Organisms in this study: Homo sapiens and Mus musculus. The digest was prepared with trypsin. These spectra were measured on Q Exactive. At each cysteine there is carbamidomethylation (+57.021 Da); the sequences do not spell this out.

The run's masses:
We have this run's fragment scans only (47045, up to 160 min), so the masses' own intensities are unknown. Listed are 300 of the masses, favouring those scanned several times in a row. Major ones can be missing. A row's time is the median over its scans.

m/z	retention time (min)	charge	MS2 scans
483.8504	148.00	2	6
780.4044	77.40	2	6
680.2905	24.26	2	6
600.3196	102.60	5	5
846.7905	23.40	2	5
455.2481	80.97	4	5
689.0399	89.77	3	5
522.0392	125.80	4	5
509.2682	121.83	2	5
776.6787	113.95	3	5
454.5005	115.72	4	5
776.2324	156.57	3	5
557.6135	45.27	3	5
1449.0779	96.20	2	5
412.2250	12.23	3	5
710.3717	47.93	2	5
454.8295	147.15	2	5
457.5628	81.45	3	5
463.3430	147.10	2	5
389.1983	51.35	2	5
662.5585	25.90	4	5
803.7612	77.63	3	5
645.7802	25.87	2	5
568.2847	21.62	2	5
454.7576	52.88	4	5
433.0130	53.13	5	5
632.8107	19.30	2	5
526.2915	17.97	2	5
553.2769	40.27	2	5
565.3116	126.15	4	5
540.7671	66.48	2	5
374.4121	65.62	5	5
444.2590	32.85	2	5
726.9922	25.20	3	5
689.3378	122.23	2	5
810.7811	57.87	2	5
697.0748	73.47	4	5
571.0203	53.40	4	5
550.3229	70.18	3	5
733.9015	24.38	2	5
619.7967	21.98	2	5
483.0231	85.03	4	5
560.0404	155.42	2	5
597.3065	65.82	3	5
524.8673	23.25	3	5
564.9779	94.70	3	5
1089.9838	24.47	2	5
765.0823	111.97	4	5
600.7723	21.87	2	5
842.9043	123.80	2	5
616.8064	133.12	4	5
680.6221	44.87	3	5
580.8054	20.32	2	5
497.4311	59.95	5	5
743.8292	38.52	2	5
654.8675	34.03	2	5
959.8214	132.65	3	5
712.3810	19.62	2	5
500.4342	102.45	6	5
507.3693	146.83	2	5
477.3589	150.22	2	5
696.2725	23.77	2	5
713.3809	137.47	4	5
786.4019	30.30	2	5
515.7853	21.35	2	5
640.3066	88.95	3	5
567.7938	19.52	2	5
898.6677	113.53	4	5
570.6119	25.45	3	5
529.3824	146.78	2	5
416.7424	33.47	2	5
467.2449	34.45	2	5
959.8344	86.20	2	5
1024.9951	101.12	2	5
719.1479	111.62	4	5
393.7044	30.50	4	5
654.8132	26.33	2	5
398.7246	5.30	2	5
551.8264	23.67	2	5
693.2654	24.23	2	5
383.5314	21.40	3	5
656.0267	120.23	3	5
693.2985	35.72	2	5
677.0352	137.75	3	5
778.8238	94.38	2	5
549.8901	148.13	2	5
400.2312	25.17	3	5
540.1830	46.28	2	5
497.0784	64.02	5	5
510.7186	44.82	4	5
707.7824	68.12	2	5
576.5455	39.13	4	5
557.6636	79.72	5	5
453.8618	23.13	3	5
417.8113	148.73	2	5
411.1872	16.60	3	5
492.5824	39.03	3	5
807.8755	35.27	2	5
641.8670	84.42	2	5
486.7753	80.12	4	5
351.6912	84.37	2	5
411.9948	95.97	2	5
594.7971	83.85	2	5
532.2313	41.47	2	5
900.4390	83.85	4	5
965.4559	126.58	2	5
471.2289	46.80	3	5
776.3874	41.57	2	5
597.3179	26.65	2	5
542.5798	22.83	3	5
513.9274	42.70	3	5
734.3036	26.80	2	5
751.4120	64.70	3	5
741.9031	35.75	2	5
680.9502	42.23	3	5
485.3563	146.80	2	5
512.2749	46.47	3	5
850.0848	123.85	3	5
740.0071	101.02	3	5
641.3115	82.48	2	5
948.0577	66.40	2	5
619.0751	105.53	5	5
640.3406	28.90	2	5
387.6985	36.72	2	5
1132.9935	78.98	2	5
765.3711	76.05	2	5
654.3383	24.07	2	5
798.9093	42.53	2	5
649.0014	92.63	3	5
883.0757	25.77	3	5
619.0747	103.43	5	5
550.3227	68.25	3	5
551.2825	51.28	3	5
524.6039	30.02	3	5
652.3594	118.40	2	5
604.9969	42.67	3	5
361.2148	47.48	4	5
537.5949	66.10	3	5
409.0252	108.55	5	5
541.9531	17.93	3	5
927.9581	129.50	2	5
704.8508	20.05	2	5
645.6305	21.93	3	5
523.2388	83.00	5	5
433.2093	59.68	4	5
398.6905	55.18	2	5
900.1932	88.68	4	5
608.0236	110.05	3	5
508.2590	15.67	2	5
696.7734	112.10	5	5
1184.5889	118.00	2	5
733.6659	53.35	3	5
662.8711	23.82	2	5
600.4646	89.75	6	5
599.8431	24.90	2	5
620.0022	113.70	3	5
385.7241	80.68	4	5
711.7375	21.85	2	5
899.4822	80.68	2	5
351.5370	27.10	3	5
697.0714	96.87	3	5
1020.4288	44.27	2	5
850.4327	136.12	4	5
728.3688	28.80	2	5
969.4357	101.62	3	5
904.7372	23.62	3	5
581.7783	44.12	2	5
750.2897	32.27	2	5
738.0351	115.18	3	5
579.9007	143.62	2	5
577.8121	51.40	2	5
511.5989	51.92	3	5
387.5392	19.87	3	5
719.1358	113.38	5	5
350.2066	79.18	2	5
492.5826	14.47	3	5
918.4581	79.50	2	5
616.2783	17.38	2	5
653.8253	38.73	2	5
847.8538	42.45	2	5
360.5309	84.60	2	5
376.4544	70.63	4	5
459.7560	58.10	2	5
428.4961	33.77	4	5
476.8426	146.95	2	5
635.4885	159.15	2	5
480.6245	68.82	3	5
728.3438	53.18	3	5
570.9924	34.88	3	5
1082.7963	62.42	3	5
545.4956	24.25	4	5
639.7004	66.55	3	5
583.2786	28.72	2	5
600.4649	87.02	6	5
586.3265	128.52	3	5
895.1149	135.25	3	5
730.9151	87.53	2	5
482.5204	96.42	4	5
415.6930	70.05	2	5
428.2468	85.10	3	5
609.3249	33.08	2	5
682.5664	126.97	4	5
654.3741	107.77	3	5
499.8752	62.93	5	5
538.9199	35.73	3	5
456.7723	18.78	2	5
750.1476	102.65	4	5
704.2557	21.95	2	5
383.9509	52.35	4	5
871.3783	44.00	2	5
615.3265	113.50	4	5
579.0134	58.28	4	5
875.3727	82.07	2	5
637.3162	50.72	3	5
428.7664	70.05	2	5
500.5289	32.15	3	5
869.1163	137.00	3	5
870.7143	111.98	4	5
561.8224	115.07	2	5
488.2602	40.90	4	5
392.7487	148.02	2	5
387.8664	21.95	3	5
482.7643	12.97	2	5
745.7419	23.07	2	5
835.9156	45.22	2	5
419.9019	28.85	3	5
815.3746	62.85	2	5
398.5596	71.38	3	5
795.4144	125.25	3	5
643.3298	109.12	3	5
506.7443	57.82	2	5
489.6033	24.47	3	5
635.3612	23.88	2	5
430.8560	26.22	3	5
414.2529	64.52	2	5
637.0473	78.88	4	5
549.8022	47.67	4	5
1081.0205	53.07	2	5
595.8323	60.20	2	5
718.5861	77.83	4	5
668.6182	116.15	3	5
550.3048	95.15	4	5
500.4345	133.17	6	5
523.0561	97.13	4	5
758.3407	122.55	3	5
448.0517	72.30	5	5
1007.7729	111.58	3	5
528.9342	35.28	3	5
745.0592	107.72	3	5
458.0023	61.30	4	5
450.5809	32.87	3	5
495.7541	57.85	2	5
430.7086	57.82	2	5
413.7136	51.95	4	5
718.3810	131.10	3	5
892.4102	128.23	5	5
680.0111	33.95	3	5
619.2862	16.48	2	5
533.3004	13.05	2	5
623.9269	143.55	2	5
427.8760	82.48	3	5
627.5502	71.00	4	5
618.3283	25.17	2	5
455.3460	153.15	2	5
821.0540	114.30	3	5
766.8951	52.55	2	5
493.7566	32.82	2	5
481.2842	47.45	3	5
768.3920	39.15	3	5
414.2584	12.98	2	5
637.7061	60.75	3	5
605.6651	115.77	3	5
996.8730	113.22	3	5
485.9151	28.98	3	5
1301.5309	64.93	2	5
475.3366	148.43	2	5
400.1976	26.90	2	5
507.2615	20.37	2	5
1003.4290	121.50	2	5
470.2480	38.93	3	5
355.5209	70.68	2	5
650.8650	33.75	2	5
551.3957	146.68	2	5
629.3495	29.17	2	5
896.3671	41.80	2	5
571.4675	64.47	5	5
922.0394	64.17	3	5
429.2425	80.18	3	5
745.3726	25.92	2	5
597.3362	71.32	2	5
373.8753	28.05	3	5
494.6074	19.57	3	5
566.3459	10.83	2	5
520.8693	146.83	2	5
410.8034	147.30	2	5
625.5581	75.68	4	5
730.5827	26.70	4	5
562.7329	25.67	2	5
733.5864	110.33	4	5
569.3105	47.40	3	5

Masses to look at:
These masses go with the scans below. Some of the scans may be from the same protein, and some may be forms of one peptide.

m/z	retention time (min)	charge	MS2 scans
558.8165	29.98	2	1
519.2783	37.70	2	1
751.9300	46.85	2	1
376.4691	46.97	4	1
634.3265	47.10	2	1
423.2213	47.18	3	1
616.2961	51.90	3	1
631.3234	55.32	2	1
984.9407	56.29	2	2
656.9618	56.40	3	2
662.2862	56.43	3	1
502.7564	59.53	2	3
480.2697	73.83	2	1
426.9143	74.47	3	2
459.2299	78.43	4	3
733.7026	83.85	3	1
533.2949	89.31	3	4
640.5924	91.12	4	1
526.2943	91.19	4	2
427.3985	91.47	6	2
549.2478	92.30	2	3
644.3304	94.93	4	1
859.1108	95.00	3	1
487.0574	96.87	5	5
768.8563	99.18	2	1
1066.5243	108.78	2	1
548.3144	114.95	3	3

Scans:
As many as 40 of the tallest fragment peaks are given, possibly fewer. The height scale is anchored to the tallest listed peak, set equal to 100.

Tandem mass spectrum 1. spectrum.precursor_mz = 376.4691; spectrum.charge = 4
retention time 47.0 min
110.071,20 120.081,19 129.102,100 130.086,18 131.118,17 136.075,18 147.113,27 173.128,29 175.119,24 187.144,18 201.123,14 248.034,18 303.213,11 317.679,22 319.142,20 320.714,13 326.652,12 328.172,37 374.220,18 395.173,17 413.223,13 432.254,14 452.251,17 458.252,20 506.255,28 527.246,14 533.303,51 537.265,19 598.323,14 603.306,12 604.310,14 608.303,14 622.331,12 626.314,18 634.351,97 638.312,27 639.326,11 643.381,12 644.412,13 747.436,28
Fragment annotation: y1 147.113 | y2 303.213 | y3 432.254 | y4 533.303 | y5 634.351 | y5^2 317.679 | y6 747.436 | y6^2 374.220 | y1-H2O 129.102 | y1-NH3 130.086
Call: LQDKATVLTTERK
Conf.: almost certain, 99%
Source protein: Pre-mRNA-processing factor 19 (PRPF19, Q9UMS4)

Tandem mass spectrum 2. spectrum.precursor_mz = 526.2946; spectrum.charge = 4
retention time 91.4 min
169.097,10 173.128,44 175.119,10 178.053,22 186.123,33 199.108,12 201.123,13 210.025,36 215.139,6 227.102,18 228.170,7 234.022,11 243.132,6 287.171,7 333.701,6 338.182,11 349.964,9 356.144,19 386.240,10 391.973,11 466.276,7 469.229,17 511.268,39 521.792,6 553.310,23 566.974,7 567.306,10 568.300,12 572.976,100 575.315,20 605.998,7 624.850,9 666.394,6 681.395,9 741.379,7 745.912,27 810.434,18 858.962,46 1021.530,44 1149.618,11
Fragment annotation: y1 175.119 | y2 338.182 | y3 466.276 | y4 553.310 | y5 666.394 | y5^2 333.701 | y8 1021.530 | y8^2 511.268 | y9 1149.618 | y9^2 575.315 | y10^2 624.850 | y11^2 681.395 | y12^2 745.912 | y13^2 810.434 | y14^2 858.962 | y14^3 572.976 | y15^3 605.998 | b2 186.123 | b3 287.171 | b4 386.240 | b7 741.379 | b2-NH3 169.097 | p-H2O^4 521.792 | int TV-CO 173.128 | int PE-CO 199.108 | int TV 201.123 | int EL-CO 215.139 | int PE 227.102 | int VK 228.170 | int EL 243.132 | int PEE 356.144 | int PEEL 469.229 | int PEELV 568.300
Call: GKTVPEELVKPEELSKYR
Conf.: almost certain, 99%
Source protein: Pre-mRNA-processing factor 19 (PRPF19, Q9UMS4)

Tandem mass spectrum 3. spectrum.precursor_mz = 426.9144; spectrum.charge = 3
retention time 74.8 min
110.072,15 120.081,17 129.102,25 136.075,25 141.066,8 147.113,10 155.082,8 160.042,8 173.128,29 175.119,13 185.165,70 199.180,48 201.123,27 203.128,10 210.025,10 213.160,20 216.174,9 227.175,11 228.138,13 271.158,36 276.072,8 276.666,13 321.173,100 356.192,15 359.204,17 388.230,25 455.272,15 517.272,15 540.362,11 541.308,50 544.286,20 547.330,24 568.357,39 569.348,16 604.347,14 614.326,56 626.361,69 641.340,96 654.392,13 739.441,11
Fragment annotation: y1 175.119 | y3 388.230 | y4 517.272 | y5 614.326 | y6^2 356.192 | y9^2 547.330 | y10^2 604.347 | b4 455.272 | b4^2 228.138 | b5 568.357 | a5 540.362
Call: ANIRLPPEVNR
Conf.: almost certain, 99%
Source protein: Splicing factor 3B subunit 6 (SF3B6, Q9Y3B4)

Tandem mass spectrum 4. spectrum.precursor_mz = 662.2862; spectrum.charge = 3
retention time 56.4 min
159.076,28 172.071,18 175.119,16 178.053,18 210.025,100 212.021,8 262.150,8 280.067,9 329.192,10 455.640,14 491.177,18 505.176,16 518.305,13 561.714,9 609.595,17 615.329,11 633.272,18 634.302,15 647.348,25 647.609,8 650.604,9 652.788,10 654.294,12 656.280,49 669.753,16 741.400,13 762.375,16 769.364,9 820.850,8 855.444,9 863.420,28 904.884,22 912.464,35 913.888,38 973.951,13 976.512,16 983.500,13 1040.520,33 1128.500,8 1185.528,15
Fragment annotation: y1 175.119 | y2 262.150 | y4 518.305 | y5 647.348 | y6 762.375 | y7 863.420 | y8 976.512 | y11^2 615.329 | y14^2 820.850 | y16^2 913.888 | y16^3 609.595 | y17^3 633.272 | b2 159.076 | y16-H2O^2 904.884 | p-H2O^3 656.280
Call: SAGEEEDGPVLTDEQKSR with a calcium ion in place of two protons (+37.947 Da); the site is not settled
Conf.: highly likely, 90%
Source protein: ADP-ribosylation factor-like protein 6-interacting protein 4 (ARL6IP4, Q66PJ3)

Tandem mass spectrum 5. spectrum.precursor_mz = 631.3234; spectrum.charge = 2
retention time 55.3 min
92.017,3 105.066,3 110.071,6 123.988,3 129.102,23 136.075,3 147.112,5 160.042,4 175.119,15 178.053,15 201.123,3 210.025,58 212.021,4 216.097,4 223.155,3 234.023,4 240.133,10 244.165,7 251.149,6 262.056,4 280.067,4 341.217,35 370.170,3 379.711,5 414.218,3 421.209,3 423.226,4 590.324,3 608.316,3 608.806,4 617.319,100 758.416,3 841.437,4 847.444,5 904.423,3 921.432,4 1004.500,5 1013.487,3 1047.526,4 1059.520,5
Fragment annotation: y1 147.112 | y2 244.165 | y3 341.217 | y8 841.437 | y9 1004.500 | b3 421.209 | b8 921.432 | y1-H2O 129.102 | b2-H2O 240.133 | Y immonium 136.075
Call: EKYGINTDPPK
Conf.: almost certain, 99%
Source protein: Splicing factor 3B subunit 6 (SF3B6, Q9Y3B4)

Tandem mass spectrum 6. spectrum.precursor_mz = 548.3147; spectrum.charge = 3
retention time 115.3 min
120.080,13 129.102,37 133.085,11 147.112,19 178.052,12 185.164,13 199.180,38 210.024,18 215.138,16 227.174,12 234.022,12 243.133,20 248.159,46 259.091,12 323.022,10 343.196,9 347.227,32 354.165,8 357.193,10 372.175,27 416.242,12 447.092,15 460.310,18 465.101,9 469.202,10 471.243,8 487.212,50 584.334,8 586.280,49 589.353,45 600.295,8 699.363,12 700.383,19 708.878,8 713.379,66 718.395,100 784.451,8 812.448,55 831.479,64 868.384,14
Fragment annotation: y1 147.112 | y2 248.159 | y3 347.227 | y4 460.310 | y5 589.353 | y6 718.395 | y7 831.479 | y7^2 416.242 | y13^2 708.878 | b2 227.174 | b6 584.334 | b7 713.379 | b7^2 357.193 | b8 812.448 | y1-H2O 129.102 | y6-H2O 700.383 | a2 199.180 | a8 784.451 | int LE-CO 215.138 | int LE 243.133 | int EE 259.091 | int LEE-H2O 354.165 | int LEE 372.175 | int EVLE 471.243
Call: LIKGDGEVLEEIVTK
Conf.: almost certain, 99%
Source protein: ADP-ribosylation factor-like protein 6-interacting protein 4 (ARL6IP4, Q66PJ3)

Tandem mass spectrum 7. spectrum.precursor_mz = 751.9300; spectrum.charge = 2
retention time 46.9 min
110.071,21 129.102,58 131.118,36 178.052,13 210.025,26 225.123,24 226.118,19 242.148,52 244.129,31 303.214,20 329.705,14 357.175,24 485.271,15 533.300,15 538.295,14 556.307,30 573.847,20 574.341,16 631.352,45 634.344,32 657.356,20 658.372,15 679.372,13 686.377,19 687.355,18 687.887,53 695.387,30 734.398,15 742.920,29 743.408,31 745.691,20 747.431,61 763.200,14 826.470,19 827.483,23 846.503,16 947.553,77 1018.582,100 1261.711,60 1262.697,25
Same neutral mass as scan 1, at another charge and at about the same time. Shared peaks include scan 1's y2, y4, y5 and y6.
Fragment annotation: y2 303.214 | y4 533.300 | y5 634.344 | y6 747.431 | y7 846.503 | y8 947.553 | y9 1018.582 | y10^2 573.847 | y11 1261.711 | y11^2 631.352 | y12^2 695.387 | b2 242.148 | b3 357.175 | b4 485.271 | b5 556.307 | b6 657.356 | y1-H2O 129.102 | y12-H2O^2 686.377 | b2-NH3 225.123 | b5-H2O 538.295 | p-H2O^2 742.920 | p-NH3^2 743.408 | int DK 244.129
Call: LQDKATVLTTERK
Conf.: almost certain, 99%
Source protein: Pre-mRNA-processing factor 19 (PRPF19, Q9UMS4)

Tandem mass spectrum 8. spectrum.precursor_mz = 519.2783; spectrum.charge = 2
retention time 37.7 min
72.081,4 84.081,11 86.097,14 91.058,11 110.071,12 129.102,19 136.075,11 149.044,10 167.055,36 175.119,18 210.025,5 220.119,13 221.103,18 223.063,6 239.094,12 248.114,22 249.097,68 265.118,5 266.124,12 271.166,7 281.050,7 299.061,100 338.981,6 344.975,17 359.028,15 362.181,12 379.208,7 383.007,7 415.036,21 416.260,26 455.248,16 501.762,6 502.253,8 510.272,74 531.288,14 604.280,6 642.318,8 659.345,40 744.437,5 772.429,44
Fragment annotation: y1 175.119 | y4 416.260 | y5 531.288 | y6 659.345 | y7 772.429 | y8^2 455.248 | b2 266.124 | b3 379.208 | y6-NH3 642.318 | b2-H2O 248.114 | b2-NH3 249.097 | b3-NH3 362.181 | b5-H2O 604.280 | p-H2O^2 510.272 | L/I immonium 86.097 | H immonium 110.071
Call: QHIQDGALR
Conf.: almost certain, 99%
Source protein: Mannosyl-oligosaccharide glucosidase (MOGS, Q13724)

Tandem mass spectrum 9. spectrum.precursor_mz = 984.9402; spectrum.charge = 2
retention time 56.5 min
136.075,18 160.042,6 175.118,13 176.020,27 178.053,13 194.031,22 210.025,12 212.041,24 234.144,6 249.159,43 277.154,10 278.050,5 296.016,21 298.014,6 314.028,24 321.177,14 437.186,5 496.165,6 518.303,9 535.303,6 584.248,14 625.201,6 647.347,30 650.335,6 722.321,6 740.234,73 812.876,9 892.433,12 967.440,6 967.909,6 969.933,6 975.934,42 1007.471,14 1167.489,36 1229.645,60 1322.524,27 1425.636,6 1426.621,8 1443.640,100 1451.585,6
Fragment annotation: y1 175.118 | y4 518.303 | y5 647.347 | y11 1229.645 | b5 496.165 | b6 625.201 | b7 740.234 | b13 1322.524 | b14 1451.585 | p-H2O^2 975.934
Call: SAGEEEDGPVLTDEQKSR and a sodium ion in place of a proton (+21.982 Da), position not fixed by the fragments
Conf.: about even, 40%
Competing matches: another sequence or form (about even, 60%)
Source protein: ADP-ribosylation factor-like protein 6-interacting protein 4 (ARL6IP4, Q66PJ3), if the peptide is right

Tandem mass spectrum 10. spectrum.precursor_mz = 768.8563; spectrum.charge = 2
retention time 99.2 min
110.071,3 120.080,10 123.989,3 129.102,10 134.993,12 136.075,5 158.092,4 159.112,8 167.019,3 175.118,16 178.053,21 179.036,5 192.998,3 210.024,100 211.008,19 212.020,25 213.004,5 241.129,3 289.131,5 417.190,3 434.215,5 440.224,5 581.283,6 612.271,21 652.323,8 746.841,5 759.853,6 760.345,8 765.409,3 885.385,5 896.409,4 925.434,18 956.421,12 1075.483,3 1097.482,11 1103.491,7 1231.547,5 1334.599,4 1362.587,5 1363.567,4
Fragment annotation: y1 175.118 | y3 434.215 | y4 581.283 | y5 652.323 | y6 765.409 | y7 925.434 | y9 1097.482 | b4 440.224 | b6 612.271 | b8 885.385 | b9 956.421 | b10 1103.491 | b11 1231.547 | b12 1362.587 | y1-NH3 158.092 | y2-NH3 289.131 | y3-NH3 417.190 | a12 1334.599 | p-H2O^2 759.853 | p-NH3^2 760.345 | F immonium 120.080
Call: (pyro)-QATRGDCLAFQMR
Conf.: almost certain, 99%
Source protein: ADP-ribosylation factor-like protein 6-interacting protein 4 (ARL6IP4, Q66PJ3)

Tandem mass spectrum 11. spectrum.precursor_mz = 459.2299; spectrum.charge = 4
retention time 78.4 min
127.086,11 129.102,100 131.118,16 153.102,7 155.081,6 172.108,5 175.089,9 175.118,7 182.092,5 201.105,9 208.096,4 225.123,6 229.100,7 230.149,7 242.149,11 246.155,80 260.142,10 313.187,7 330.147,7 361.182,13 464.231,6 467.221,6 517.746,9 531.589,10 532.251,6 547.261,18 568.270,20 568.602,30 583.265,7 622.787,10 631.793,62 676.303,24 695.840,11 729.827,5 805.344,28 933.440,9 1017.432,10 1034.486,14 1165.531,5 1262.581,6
Fragment annotation: y1 175.118 | y2 246.155 | y3 361.182 | y4 547.261 | y5 676.303 | y6 805.344 | y7 933.440 | y7^2 467.221 | y8 1034.486 | y8^2 517.746 | y9 1165.531 | y9^2 583.265 | y10 1262.581 | y10^2 631.793 | y11^2 695.840 | y11^3 464.231 | y13^3 531.589 | b2 242.149 | b3 313.187 | y10-H2O^2 622.787 | b2-NH3 225.123 | int PM-CO 201.105 | int PM 229.100 | int TK 230.149 | int MK 260.142 | int PMT 330.147
Call: IQAMKPMTKEEWDAR
Conf.: almost certain, 99%
Source protein: ADP-ribosylation factor-like protein 6-interacting protein 4 (ARL6IP4, Q66PJ3)

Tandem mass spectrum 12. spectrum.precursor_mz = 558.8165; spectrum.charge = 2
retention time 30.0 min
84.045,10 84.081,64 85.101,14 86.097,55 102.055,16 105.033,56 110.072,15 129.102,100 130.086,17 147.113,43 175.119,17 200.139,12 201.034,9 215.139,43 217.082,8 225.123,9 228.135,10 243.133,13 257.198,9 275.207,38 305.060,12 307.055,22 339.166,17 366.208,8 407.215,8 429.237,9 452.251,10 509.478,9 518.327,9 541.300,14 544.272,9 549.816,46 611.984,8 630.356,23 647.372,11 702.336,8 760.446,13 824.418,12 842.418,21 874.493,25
Fragment annotation: y1 147.113 | y2 275.207 | y4 518.327 | y5 647.372 | y6 760.446 | y7 874.493 | b2 243.133 | b7 842.418 | y1-H2O 129.102 | y1-NH3 130.086 | y2-H2O 257.198 | y7-NH3^2 429.237 | b2-H2O 225.123 | b3-H2O 339.166 | b4-H2O 452.251 | b7-H2O 824.418 | a1 102.055 | a2 215.139 | p-H2O^2 549.816 | int LN-CO 200.139 | int LN 228.135 | E-H2O immonium 84.045 | K-NH3 immonium 84.081 | L/I immonium 86.097
Call: ELNLEKDKK
Conf.: almost certain, 99%
Source protein: Pleckstrin (PLEK, P08567)

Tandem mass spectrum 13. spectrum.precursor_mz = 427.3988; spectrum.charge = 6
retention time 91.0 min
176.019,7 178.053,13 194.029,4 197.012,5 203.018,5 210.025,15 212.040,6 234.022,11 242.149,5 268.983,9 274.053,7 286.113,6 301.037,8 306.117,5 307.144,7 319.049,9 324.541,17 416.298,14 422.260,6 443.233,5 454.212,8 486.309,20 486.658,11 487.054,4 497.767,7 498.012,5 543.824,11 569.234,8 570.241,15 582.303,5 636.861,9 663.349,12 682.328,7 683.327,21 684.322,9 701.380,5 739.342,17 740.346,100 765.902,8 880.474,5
Fragment annotation: y3 416.298 | y8^2 486.309 | y8^3 324.541 | y9^2 543.824 | y10^2 636.861 | y11^2 701.380 | y12^2 765.902 | y14^2 880.474 | y16^3 663.349 | b2 242.149 | int ARQS 443.233
Call: IQAMKPMTKEEWDARQSIIRK
Conf.: highly likely, 90%
Source protein: ADP-ribosylation factor-like protein 6-interacting protein 4 (ARL6IP4, Q66PJ3)

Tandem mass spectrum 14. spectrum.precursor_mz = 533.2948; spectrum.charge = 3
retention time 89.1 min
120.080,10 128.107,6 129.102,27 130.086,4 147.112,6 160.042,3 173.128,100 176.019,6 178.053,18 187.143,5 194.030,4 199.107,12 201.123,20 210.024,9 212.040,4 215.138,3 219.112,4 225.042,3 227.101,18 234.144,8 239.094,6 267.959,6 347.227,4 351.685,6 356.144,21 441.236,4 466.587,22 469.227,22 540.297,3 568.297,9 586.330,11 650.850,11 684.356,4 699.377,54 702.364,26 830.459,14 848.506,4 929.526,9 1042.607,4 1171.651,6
Fragment annotation: y1 147.112 | y2 234.144 | y3 347.227 | y6 702.364 | y6^2 351.685 | y7 830.459 | y8 929.526 | y9 1042.607 | y10 1171.651 | y10^2 586.330 | y11^2 650.850 | y12^2 699.377 | y12^3 466.587 | b2 201.123 | y1-H2O 129.102 | y1-NH3 130.086 | y6-H2O 684.356 | a2 173.128 | int PE-CO 199.107 | int PE 227.101 | int PEE 356.144 | int PEEL 469.227 | int PEELV 568.297
Call: TVPEELVKPEELSK
Conf.: almost certain, 99%
Source protein: Pre-mRNA-processing factor 19 (PRPF19, Q9UMS4)

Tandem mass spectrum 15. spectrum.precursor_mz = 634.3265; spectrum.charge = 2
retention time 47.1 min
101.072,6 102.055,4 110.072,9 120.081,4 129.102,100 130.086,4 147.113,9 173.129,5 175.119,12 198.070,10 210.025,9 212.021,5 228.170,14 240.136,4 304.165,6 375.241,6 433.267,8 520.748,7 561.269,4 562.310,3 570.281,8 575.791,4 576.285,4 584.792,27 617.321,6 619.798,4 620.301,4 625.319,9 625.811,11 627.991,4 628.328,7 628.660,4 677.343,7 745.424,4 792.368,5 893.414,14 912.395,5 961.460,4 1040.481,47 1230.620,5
Fragment annotation: y1 147.113 | y4 562.310 | y5 677.343 | y6 792.368 | y7 893.414 | y8 1040.481 | y8^2 520.748 | y9^2 584.792 | b2 228.170 | b3 375.241 | b9^2 561.269 | y1-H2O 129.102 | y1-NH3 130.086 | y9-H2O^2 575.791 | y9-NH3^2 576.285 | p-H2O^2 625.319 | p-NH3^2 625.811 | F immonium 120.081
Call: VKFTDDRVCK
Conf.: almost certain, 99%
Source protein: Putative RNA-binding protein Luc7-like 1 (LUC7L, Q9NQ29)

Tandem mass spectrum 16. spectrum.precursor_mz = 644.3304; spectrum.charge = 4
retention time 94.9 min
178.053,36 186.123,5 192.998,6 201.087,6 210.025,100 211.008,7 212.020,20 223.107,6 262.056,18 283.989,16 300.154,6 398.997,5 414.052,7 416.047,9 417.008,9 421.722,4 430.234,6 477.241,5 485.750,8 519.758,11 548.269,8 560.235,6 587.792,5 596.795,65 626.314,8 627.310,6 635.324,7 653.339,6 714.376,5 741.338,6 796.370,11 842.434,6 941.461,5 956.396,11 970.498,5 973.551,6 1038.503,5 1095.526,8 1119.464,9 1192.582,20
Fragment annotation: y4 626.314 | y5 741.338 | y7 941.461 | y8 1038.503 | y8^2 519.758 | y9 1095.526 | y9^2 548.269 | y10 1192.582 | y10^2 596.795 | y11^2 653.339 | b2 186.123 | b7 714.376 | b8 842.434 | b8^2 421.722 | b9 970.498 | b9^2 485.750 | b12^2 635.324 | y10-H2O^2 587.792 | b9-NH3^2 477.241 | int VEA 300.154
Call: GKEKAEAQQVEALPGPSLDQWHR
Conf.: almost certain, 99%
Source protein: ADP-ribosylation factor-like protein 6-interacting protein 4 (ARL6IP4, Q66PJ3)

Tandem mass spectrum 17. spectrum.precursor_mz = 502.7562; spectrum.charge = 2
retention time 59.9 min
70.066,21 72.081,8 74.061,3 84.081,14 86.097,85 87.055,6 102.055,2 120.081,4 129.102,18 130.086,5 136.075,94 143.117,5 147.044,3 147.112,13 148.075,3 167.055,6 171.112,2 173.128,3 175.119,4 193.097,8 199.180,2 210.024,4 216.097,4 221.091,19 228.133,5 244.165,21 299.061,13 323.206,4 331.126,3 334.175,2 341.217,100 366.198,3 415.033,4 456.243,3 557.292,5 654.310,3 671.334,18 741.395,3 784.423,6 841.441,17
Against scan 5, the neutral mass is about 257.13 Da lighter. Shared peaks include scan 5's y1, y2, y3 and y8.
Fragment annotation: y1 147.112 | y2 244.165 | y3 341.217 | y4 456.243 | y5 557.292 | y6 671.334 | y7 784.423 | y8 841.441 | b2 221.091 | b3 334.175 | y1-H2O 129.102 | y1-NH3 130.086 | y3-H2O 323.206 | y6-NH3 654.310 | a2 193.097 | int GI-CO 143.117 | int GI 171.112 | int NT 216.097 | int IN 228.133 | int NTD 331.126 | P immonium 70.066 | T immonium 74.061 | K-NH3 immonium 84.081 | L/I immonium 86.097 | N immonium 87.055 | Y immonium 136.075
Call: YGINTDPPK
Conf.: almost certain, 99%
Source protein: Splicing factor 3B subunit 6 (SF3B6, Q9Y3B4)

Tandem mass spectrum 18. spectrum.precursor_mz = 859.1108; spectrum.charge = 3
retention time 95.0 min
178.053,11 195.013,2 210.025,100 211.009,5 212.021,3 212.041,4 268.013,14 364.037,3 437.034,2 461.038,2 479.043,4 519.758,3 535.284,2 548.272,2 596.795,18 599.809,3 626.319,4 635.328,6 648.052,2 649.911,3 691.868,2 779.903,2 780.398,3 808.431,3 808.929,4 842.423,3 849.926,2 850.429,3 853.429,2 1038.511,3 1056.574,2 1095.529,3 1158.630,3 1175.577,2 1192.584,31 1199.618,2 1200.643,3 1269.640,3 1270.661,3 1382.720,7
Fragment annotation: y4 626.319 | y8 1038.511 | y8^2 519.758 | y9 1095.529 | y9^2 548.272 | y10 1192.584 | y10^2 596.795 | b8 842.423 | b10^2 535.284 | b11^2 599.809 | b12 1269.640 | b12^2 635.328 | b13 1382.720 | b13^2 691.868 | b16-H2O^2 808.431 | b16-NH3^2 808.929
Call: GKEKAEAQQVEALPGPSLDQWHR via the M+1 peak
Conf.: highly likely, 90%
Source protein: ADP-ribosylation factor-like protein 6-interacting protein 4 (ARL6IP4, Q66PJ3)

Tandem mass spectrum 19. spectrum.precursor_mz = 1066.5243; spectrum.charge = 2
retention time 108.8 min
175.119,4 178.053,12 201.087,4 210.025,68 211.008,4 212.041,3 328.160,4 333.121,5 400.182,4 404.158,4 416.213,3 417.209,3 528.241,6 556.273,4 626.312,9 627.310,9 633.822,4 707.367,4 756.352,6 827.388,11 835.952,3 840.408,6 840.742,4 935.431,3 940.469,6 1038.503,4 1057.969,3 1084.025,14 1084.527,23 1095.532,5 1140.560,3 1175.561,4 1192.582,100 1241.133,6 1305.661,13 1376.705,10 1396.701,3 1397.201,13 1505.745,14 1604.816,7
Compared with scan 16, the neutral mass is about 442.26 Da lighter. Recurring here: that scan's y4, y8, y9 and y10. Moved by the same mass: scan 16's b8 to 400.182 (b4 here), b9 to 528.241 (b5 here).
Fragment annotation: y1 175.119 | y4 626.312 | y8 1038.503 | y9 1095.532 | y10 1192.582 | y11 1305.661 | y12 1376.705 | y13 1505.745 | y14 1604.816 | b2 201.087 | b4 400.182 | b5 528.241 | b6 627.310 | b7 756.352 | b8 827.388 | b9 940.469 | y10-NH3 1175.561 | int AQQ 328.160
Call: AEAQQVEALPGPSLDQWHR
Conf.: highly likely, 90%
Source protein: ADP-ribosylation factor-like protein 6-interacting protein 4 (ARL6IP4, Q66PJ3)

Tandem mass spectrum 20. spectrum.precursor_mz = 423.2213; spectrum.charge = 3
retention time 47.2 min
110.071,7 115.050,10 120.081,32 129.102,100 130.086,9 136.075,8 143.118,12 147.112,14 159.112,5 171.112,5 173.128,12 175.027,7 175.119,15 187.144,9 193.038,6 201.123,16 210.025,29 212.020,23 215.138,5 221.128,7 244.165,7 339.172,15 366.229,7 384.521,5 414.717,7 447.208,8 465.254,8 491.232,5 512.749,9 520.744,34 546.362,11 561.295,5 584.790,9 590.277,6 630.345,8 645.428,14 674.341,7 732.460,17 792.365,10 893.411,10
The same neutral mass as scan 15, at another charge and at about the same time. Recurring here: scan 15's y1, y6, y7, y8^2 and y9^2.
Fragment annotation: y1 147.112 | y5^2 339.172 | y6 792.365 | y7 893.411 | y7^2 447.208 | y8^2 520.744 | y9^2 584.790 | y1-H2O 129.102 | y1-NH3 130.086 | F immonium 120.081
Call: VKFTDDRVCK
Conf.: almost certain, 99%
Source protein: Putative RNA-binding protein Luc7-like 1 (LUC7L, Q9NQ29)

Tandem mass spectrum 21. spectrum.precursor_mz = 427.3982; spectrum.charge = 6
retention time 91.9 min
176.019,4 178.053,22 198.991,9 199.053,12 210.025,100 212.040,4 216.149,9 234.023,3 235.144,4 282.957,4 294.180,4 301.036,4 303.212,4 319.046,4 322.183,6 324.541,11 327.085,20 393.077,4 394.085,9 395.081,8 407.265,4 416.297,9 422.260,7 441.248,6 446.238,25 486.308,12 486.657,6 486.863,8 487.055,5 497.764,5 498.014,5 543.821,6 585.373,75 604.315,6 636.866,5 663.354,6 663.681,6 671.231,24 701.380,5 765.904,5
The same precursor as scan 13. Shared peaks include scan 13's y3, y8^2, y8^3, y9^2, y10^2, y11^2, y12^2 and y16^3.
Fragment annotation: y2 303.212 | y3 416.297 | y8^2 486.308 | y8^3 324.541 | y9^2 543.821 | y10^2 636.866 | y11^2 701.380 | y12^2 765.904 | y16^3 663.354
Call: IQAMKPMTKEEWDARQSIIRK
Conf.: highly likely, 90%
Source protein: ADP-ribosylation factor-like protein 6-interacting protein 4 (ARL6IP4, Q66PJ3)

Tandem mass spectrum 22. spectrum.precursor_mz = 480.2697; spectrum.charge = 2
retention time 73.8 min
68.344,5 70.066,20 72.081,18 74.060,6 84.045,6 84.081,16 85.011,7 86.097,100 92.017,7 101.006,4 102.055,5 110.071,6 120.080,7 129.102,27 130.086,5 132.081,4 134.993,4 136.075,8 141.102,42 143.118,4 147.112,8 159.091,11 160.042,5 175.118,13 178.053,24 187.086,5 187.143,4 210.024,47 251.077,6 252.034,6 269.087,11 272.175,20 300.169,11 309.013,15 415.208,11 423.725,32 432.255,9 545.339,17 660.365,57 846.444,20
Fragment annotation: y1 175.118 | y3 432.255 | y4 545.339 | y5 660.365 | y6 846.444 | y6^2 423.725 | b2 300.169 | y6-NH3^2 415.208 | a2 272.175 | E-H2O immonium 84.045 | K-NH3 immonium 84.081 | L/I immonium 86.097 | E immonium 102.055 | W immonium 159.091
Call: IWDLKER
Conf.: almost certain, 99%
Source protein: Pre-mRNA-processing factor 19 (PRPF19, Q9UMS4)

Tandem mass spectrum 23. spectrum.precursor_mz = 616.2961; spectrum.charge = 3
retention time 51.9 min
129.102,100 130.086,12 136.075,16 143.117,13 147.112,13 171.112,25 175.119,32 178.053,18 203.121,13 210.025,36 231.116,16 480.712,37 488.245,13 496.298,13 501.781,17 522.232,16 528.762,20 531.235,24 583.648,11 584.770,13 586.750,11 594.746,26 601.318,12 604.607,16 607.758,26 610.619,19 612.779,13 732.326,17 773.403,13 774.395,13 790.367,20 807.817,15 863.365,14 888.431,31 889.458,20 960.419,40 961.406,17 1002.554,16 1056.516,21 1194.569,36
Fragment annotation: y1 175.119 | y4 496.298 | y6 773.403 | y7 888.431 | y9 1056.516 | y9^2 528.762 | b5 488.245 | b8 790.367 | Y immonium 136.075
Call: SGSKQSTNPADNYHLAR via the M+1 peak
Conf.: more likely than not, 65%
Competing matches: SGSKQSTN(deam)PADNYHLAR (less likely, 25%); another sequence or form (less likely, 10%)
Source protein: Transcription initiation factor TFIID subunit 8 (TAF8, Q7Z7C8)

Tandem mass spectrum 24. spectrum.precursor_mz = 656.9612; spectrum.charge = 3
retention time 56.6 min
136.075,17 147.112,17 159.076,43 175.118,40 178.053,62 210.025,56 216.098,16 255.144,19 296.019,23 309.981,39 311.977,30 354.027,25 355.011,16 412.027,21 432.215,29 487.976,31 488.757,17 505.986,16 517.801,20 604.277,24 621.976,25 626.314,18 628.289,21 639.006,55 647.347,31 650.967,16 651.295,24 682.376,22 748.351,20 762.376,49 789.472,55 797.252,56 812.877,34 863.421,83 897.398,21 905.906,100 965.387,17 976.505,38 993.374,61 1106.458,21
Against scan 4, the neutral mass is about 15.97 Da lighter. The peaks in common include that scan's b2, y1, y5, y6, y7 and y8. Moved by the same mass, divided by the ion's charge: scan 4's y14^2 to 812.877, y16^2 to 905.906, y16^3 to 604.277.
Fragment annotation: y1 175.118 | y5 647.347 | y6 762.376 | y7 863.421 | y7^2 432.215 | y8 976.505 | y8^2 488.757 | y13^2 748.351 | y14^2 812.877 | y16^2 905.906 | y16^3 604.277 | b2 159.076 | b3 216.098 | b8 797.252 | b10 993.374 | b11 1106.458 | y16-NH3^2 897.398 | a10 965.387 | p-H2O^3 650.967 | p-NH3^3 651.295
Call: SAGEEEDGPVLTDEQKSR plus a sodium ion in place of a proton (+21.982 Da), site not determined
Conf.: highly likely, 90%
Source protein: ADP-ribosylation factor-like protein 6-interacting protein 4 (ARL6IP4, Q66PJ3)

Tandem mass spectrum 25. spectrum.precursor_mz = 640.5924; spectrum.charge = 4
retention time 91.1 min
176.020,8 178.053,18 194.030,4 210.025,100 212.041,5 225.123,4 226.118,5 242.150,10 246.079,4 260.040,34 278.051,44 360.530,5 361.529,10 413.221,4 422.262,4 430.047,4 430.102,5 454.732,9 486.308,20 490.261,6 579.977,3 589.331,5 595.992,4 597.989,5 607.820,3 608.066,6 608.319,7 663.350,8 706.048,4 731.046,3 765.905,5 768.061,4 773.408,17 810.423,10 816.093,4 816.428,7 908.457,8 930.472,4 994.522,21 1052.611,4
The same neutral mass as scan 21, at another charge. Shared peaks include scan 21's y8^2, y12^2 and y16^3.
Fragment annotation: y8^2 486.308 | y12^2 765.905 | y16^2 994.522 | y16^3 663.350 | y17^3 706.048 | y19^3 773.408 | y20^3 816.093 | b2 242.150 | b2-NH3 225.123 | y20^3 isotope 816.428
Call: IQAMKPMTKEEWDARQSIIRK
Conf.: highly likely, 90%
Source protein: ADP-ribosylation factor-like protein 6-interacting protein 4 (ARL6IP4, Q66PJ3)

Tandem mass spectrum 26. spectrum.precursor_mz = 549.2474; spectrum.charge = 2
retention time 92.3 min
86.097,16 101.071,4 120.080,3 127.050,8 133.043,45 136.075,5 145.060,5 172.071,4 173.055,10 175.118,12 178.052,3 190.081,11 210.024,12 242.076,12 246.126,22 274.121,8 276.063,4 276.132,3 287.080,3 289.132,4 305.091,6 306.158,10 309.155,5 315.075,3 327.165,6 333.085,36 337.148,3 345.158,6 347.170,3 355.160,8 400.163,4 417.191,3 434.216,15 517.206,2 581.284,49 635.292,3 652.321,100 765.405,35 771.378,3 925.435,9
Relative to scan 10, the neutral mass is about 439.22 Da lighter. Shared peaks include scan 10's y1, y3, y4, y5, y6 and y7. Moved by the same mass: scan 10's b6 to 173.055 (b2 here), b9 to 517.206 (b5 here).
Fragment annotation: y1 175.118 | y2 306.158 | y3 434.216 | y4 581.284 | y5 652.321 | y6 765.405 | y7 925.435 | b2 173.055 | b3 333.085 | b5 517.206 | y2-NH3 289.132 | y3-NH3 417.191 | y5-NH3 635.292 | b3-H2O 315.075 | a2 145.060 | a3 305.091 | int CL-CO 246.126 | int CL 274.121 | int DC 276.063 | int FQ 276.132 | int CLA 345.158 | int AFQ 347.170 | L/I immonium 86.097 | Q immonium 101.071 | F immonium 120.080 | C(cam) immonium 133.043
Call: GDCLAFQMR
Conf.: almost certain, 99%
Source protein: ADP-ribosylation factor-like protein 6-interacting protein 4 (ARL6IP4, Q66PJ3)

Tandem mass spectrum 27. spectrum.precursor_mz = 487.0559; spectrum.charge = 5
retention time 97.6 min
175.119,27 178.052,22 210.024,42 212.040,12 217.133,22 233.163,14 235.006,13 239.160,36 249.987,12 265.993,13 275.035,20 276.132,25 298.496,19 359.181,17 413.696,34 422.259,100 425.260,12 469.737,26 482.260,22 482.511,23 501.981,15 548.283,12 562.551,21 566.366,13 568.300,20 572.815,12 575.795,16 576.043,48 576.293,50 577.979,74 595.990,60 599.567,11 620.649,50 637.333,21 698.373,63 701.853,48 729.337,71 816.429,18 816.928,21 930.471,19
Relative to scan 25, this peptide measures about 128.10 Da lighter. Shifted by that mass, divided by the ion's charge: that scan's y8^2 to 422.259 (y7^2 here), y12^2 to 701.853 (y11^2 here), y16^2 to 930.471 (y15^2 here), y16^3 to 620.649 (y15^3 here).
Fragment annotation: y1 175.119 | y7^2 422.259 | y9^2 572.815 | y10^2 637.333 | y11^2 701.853 | y13^2 816.429 | y15^2 930.471 | y15^3 620.649 | y13^2 isotope 816.928
Call: IQAMKPMTKEEWDARQSIIR
Conf.: highly likely, 90%
Source protein: ADP-ribosylation factor-like protein 6-interacting protein 4 (ARL6IP4, Q66PJ3)

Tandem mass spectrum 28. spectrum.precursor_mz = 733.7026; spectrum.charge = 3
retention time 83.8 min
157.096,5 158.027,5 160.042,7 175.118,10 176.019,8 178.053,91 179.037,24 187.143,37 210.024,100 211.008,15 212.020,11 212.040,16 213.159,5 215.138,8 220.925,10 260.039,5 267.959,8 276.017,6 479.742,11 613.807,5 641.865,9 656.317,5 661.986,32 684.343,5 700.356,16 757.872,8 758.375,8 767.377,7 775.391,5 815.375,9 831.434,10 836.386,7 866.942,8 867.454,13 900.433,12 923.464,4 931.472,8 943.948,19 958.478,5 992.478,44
Fragment annotation: y1 175.118 | y12^2 700.356 | y13^2 757.872 | y14^2 815.375 | y16^2 900.433 | y17^2 943.948 | y18^2 992.478 | y18^3 661.986 | b2 215.138 | b7 684.343 | a2 187.143 | y13^2 isotope 758.375
Call: TLPSGLDDYPRASHPSVTER via the M+1 peak
Conf.: highly likely, 90%
Source protein: Mannosyl-oligosaccharide glucosidase (MOGS, Q13724)

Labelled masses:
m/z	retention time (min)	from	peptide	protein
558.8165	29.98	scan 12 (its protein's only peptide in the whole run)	ELNLEKDKK	PLEK (rests on one peptide)
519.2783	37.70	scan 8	QHIQDGALR	MOGS
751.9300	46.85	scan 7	LQDKATVLTTERK	PRPF19
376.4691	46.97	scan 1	LQDKATVLTTERK	PRPF19
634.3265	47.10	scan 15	VKFTDDRVCK	LUC7L
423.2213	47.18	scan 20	VKFTDDRVCK	LUC7L
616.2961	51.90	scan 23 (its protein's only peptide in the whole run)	SGSKQSTNPADNYHLAR via the M+1 peak (uncertain)	TAF8 (rests on one peptide)
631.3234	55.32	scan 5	EKYGINTDPPK	SF3B6
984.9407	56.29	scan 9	SAGEEEDGPVLTDEQKSR, carrying a sodium ion in place of a proton (+21.982 Da) at an undetermined site (only a guess)	ARL6IP4, if the peptide is right
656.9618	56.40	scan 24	SAGEEEDGPVLTDEQKSR, carrying a sodium ion in place of a proton (+21.982 Da) at an undetermined site	ARL6IP4
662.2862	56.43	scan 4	SAGEEEDGPVLTDEQKSR and a calcium ion in place of two protons (+37.947 Da), position not fixed by the fragments	ARL6IP4
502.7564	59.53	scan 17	YGINTDPPK	SF3B6
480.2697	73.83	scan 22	IWDLKER	PRPF19
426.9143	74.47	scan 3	ANIRLPPEVNR	SF3B6
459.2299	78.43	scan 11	IQAMKPMTKEEWDAR	ARL6IP4
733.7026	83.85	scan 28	TLPSGLDDYPRASHPSVTER via the M+1 peak	MOGS
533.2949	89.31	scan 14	TVPEELVKPEELSK	PRPF19
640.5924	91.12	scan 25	IQAMKPMTKEEWDARQSIIRK	ARL6IP4
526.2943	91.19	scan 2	GKTVPEELVKPEELSKYR	PRPF19
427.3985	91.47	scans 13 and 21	IQAMKPMTKEEWDARQSIIRK	ARL6IP4
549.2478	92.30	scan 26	GDCLAFQMR	ARL6IP4
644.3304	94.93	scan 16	GKEKAEAQQVEALPGPSLDQWHR	ARL6IP4
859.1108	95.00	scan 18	GKEKAEAQQVEALPGPSLDQWHR via the M+1 peak	ARL6IP4
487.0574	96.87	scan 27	IQAMKPMTKEEWDARQSIIR	ARL6IP4
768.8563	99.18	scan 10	(pyro)-QATRGDCLAFQMR	ARL6IP4
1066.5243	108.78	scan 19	AEAQQVEALPGPSLDQWHR	ARL6IP4
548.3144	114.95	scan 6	LIKGDGEVLEEIVTK	ARL6IP4

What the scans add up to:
- Scans 1, 2, 7, 14 and 22: 4 peptides of Pre-mRNA-processing factor 19 (PRPF19, Q9UMS4). These scans cover residues 176-188, 191-208 and 376-382 of its 504 residues.
- Scans 3, 5 and 17: 3 peptides of Splicing factor 3B subunit 6 (SF3B6, Q9Y3B4). These scans cover residues 9-19 and 115-125 of its 125 residues.
- Scans 4, 6, 10, 11, 13, 16, 18, 19, 21, 24, 25, 26 and 27: 9 peptides of ADP-ribosylation factor-like protein 6-interacting protein 4 (ARL6IP4, Q66PJ3). These scans cover residues 125-186, 197-211 and 220-232 of its 237 residues. Scan 9 may belong here too.
- Scans 8 and 28: 2 peptides of Mannosyl-oligosaccharide glucosidase (MOGS, Q13724). These scans cover residues 159-167 and 577-596 of its 837 residues.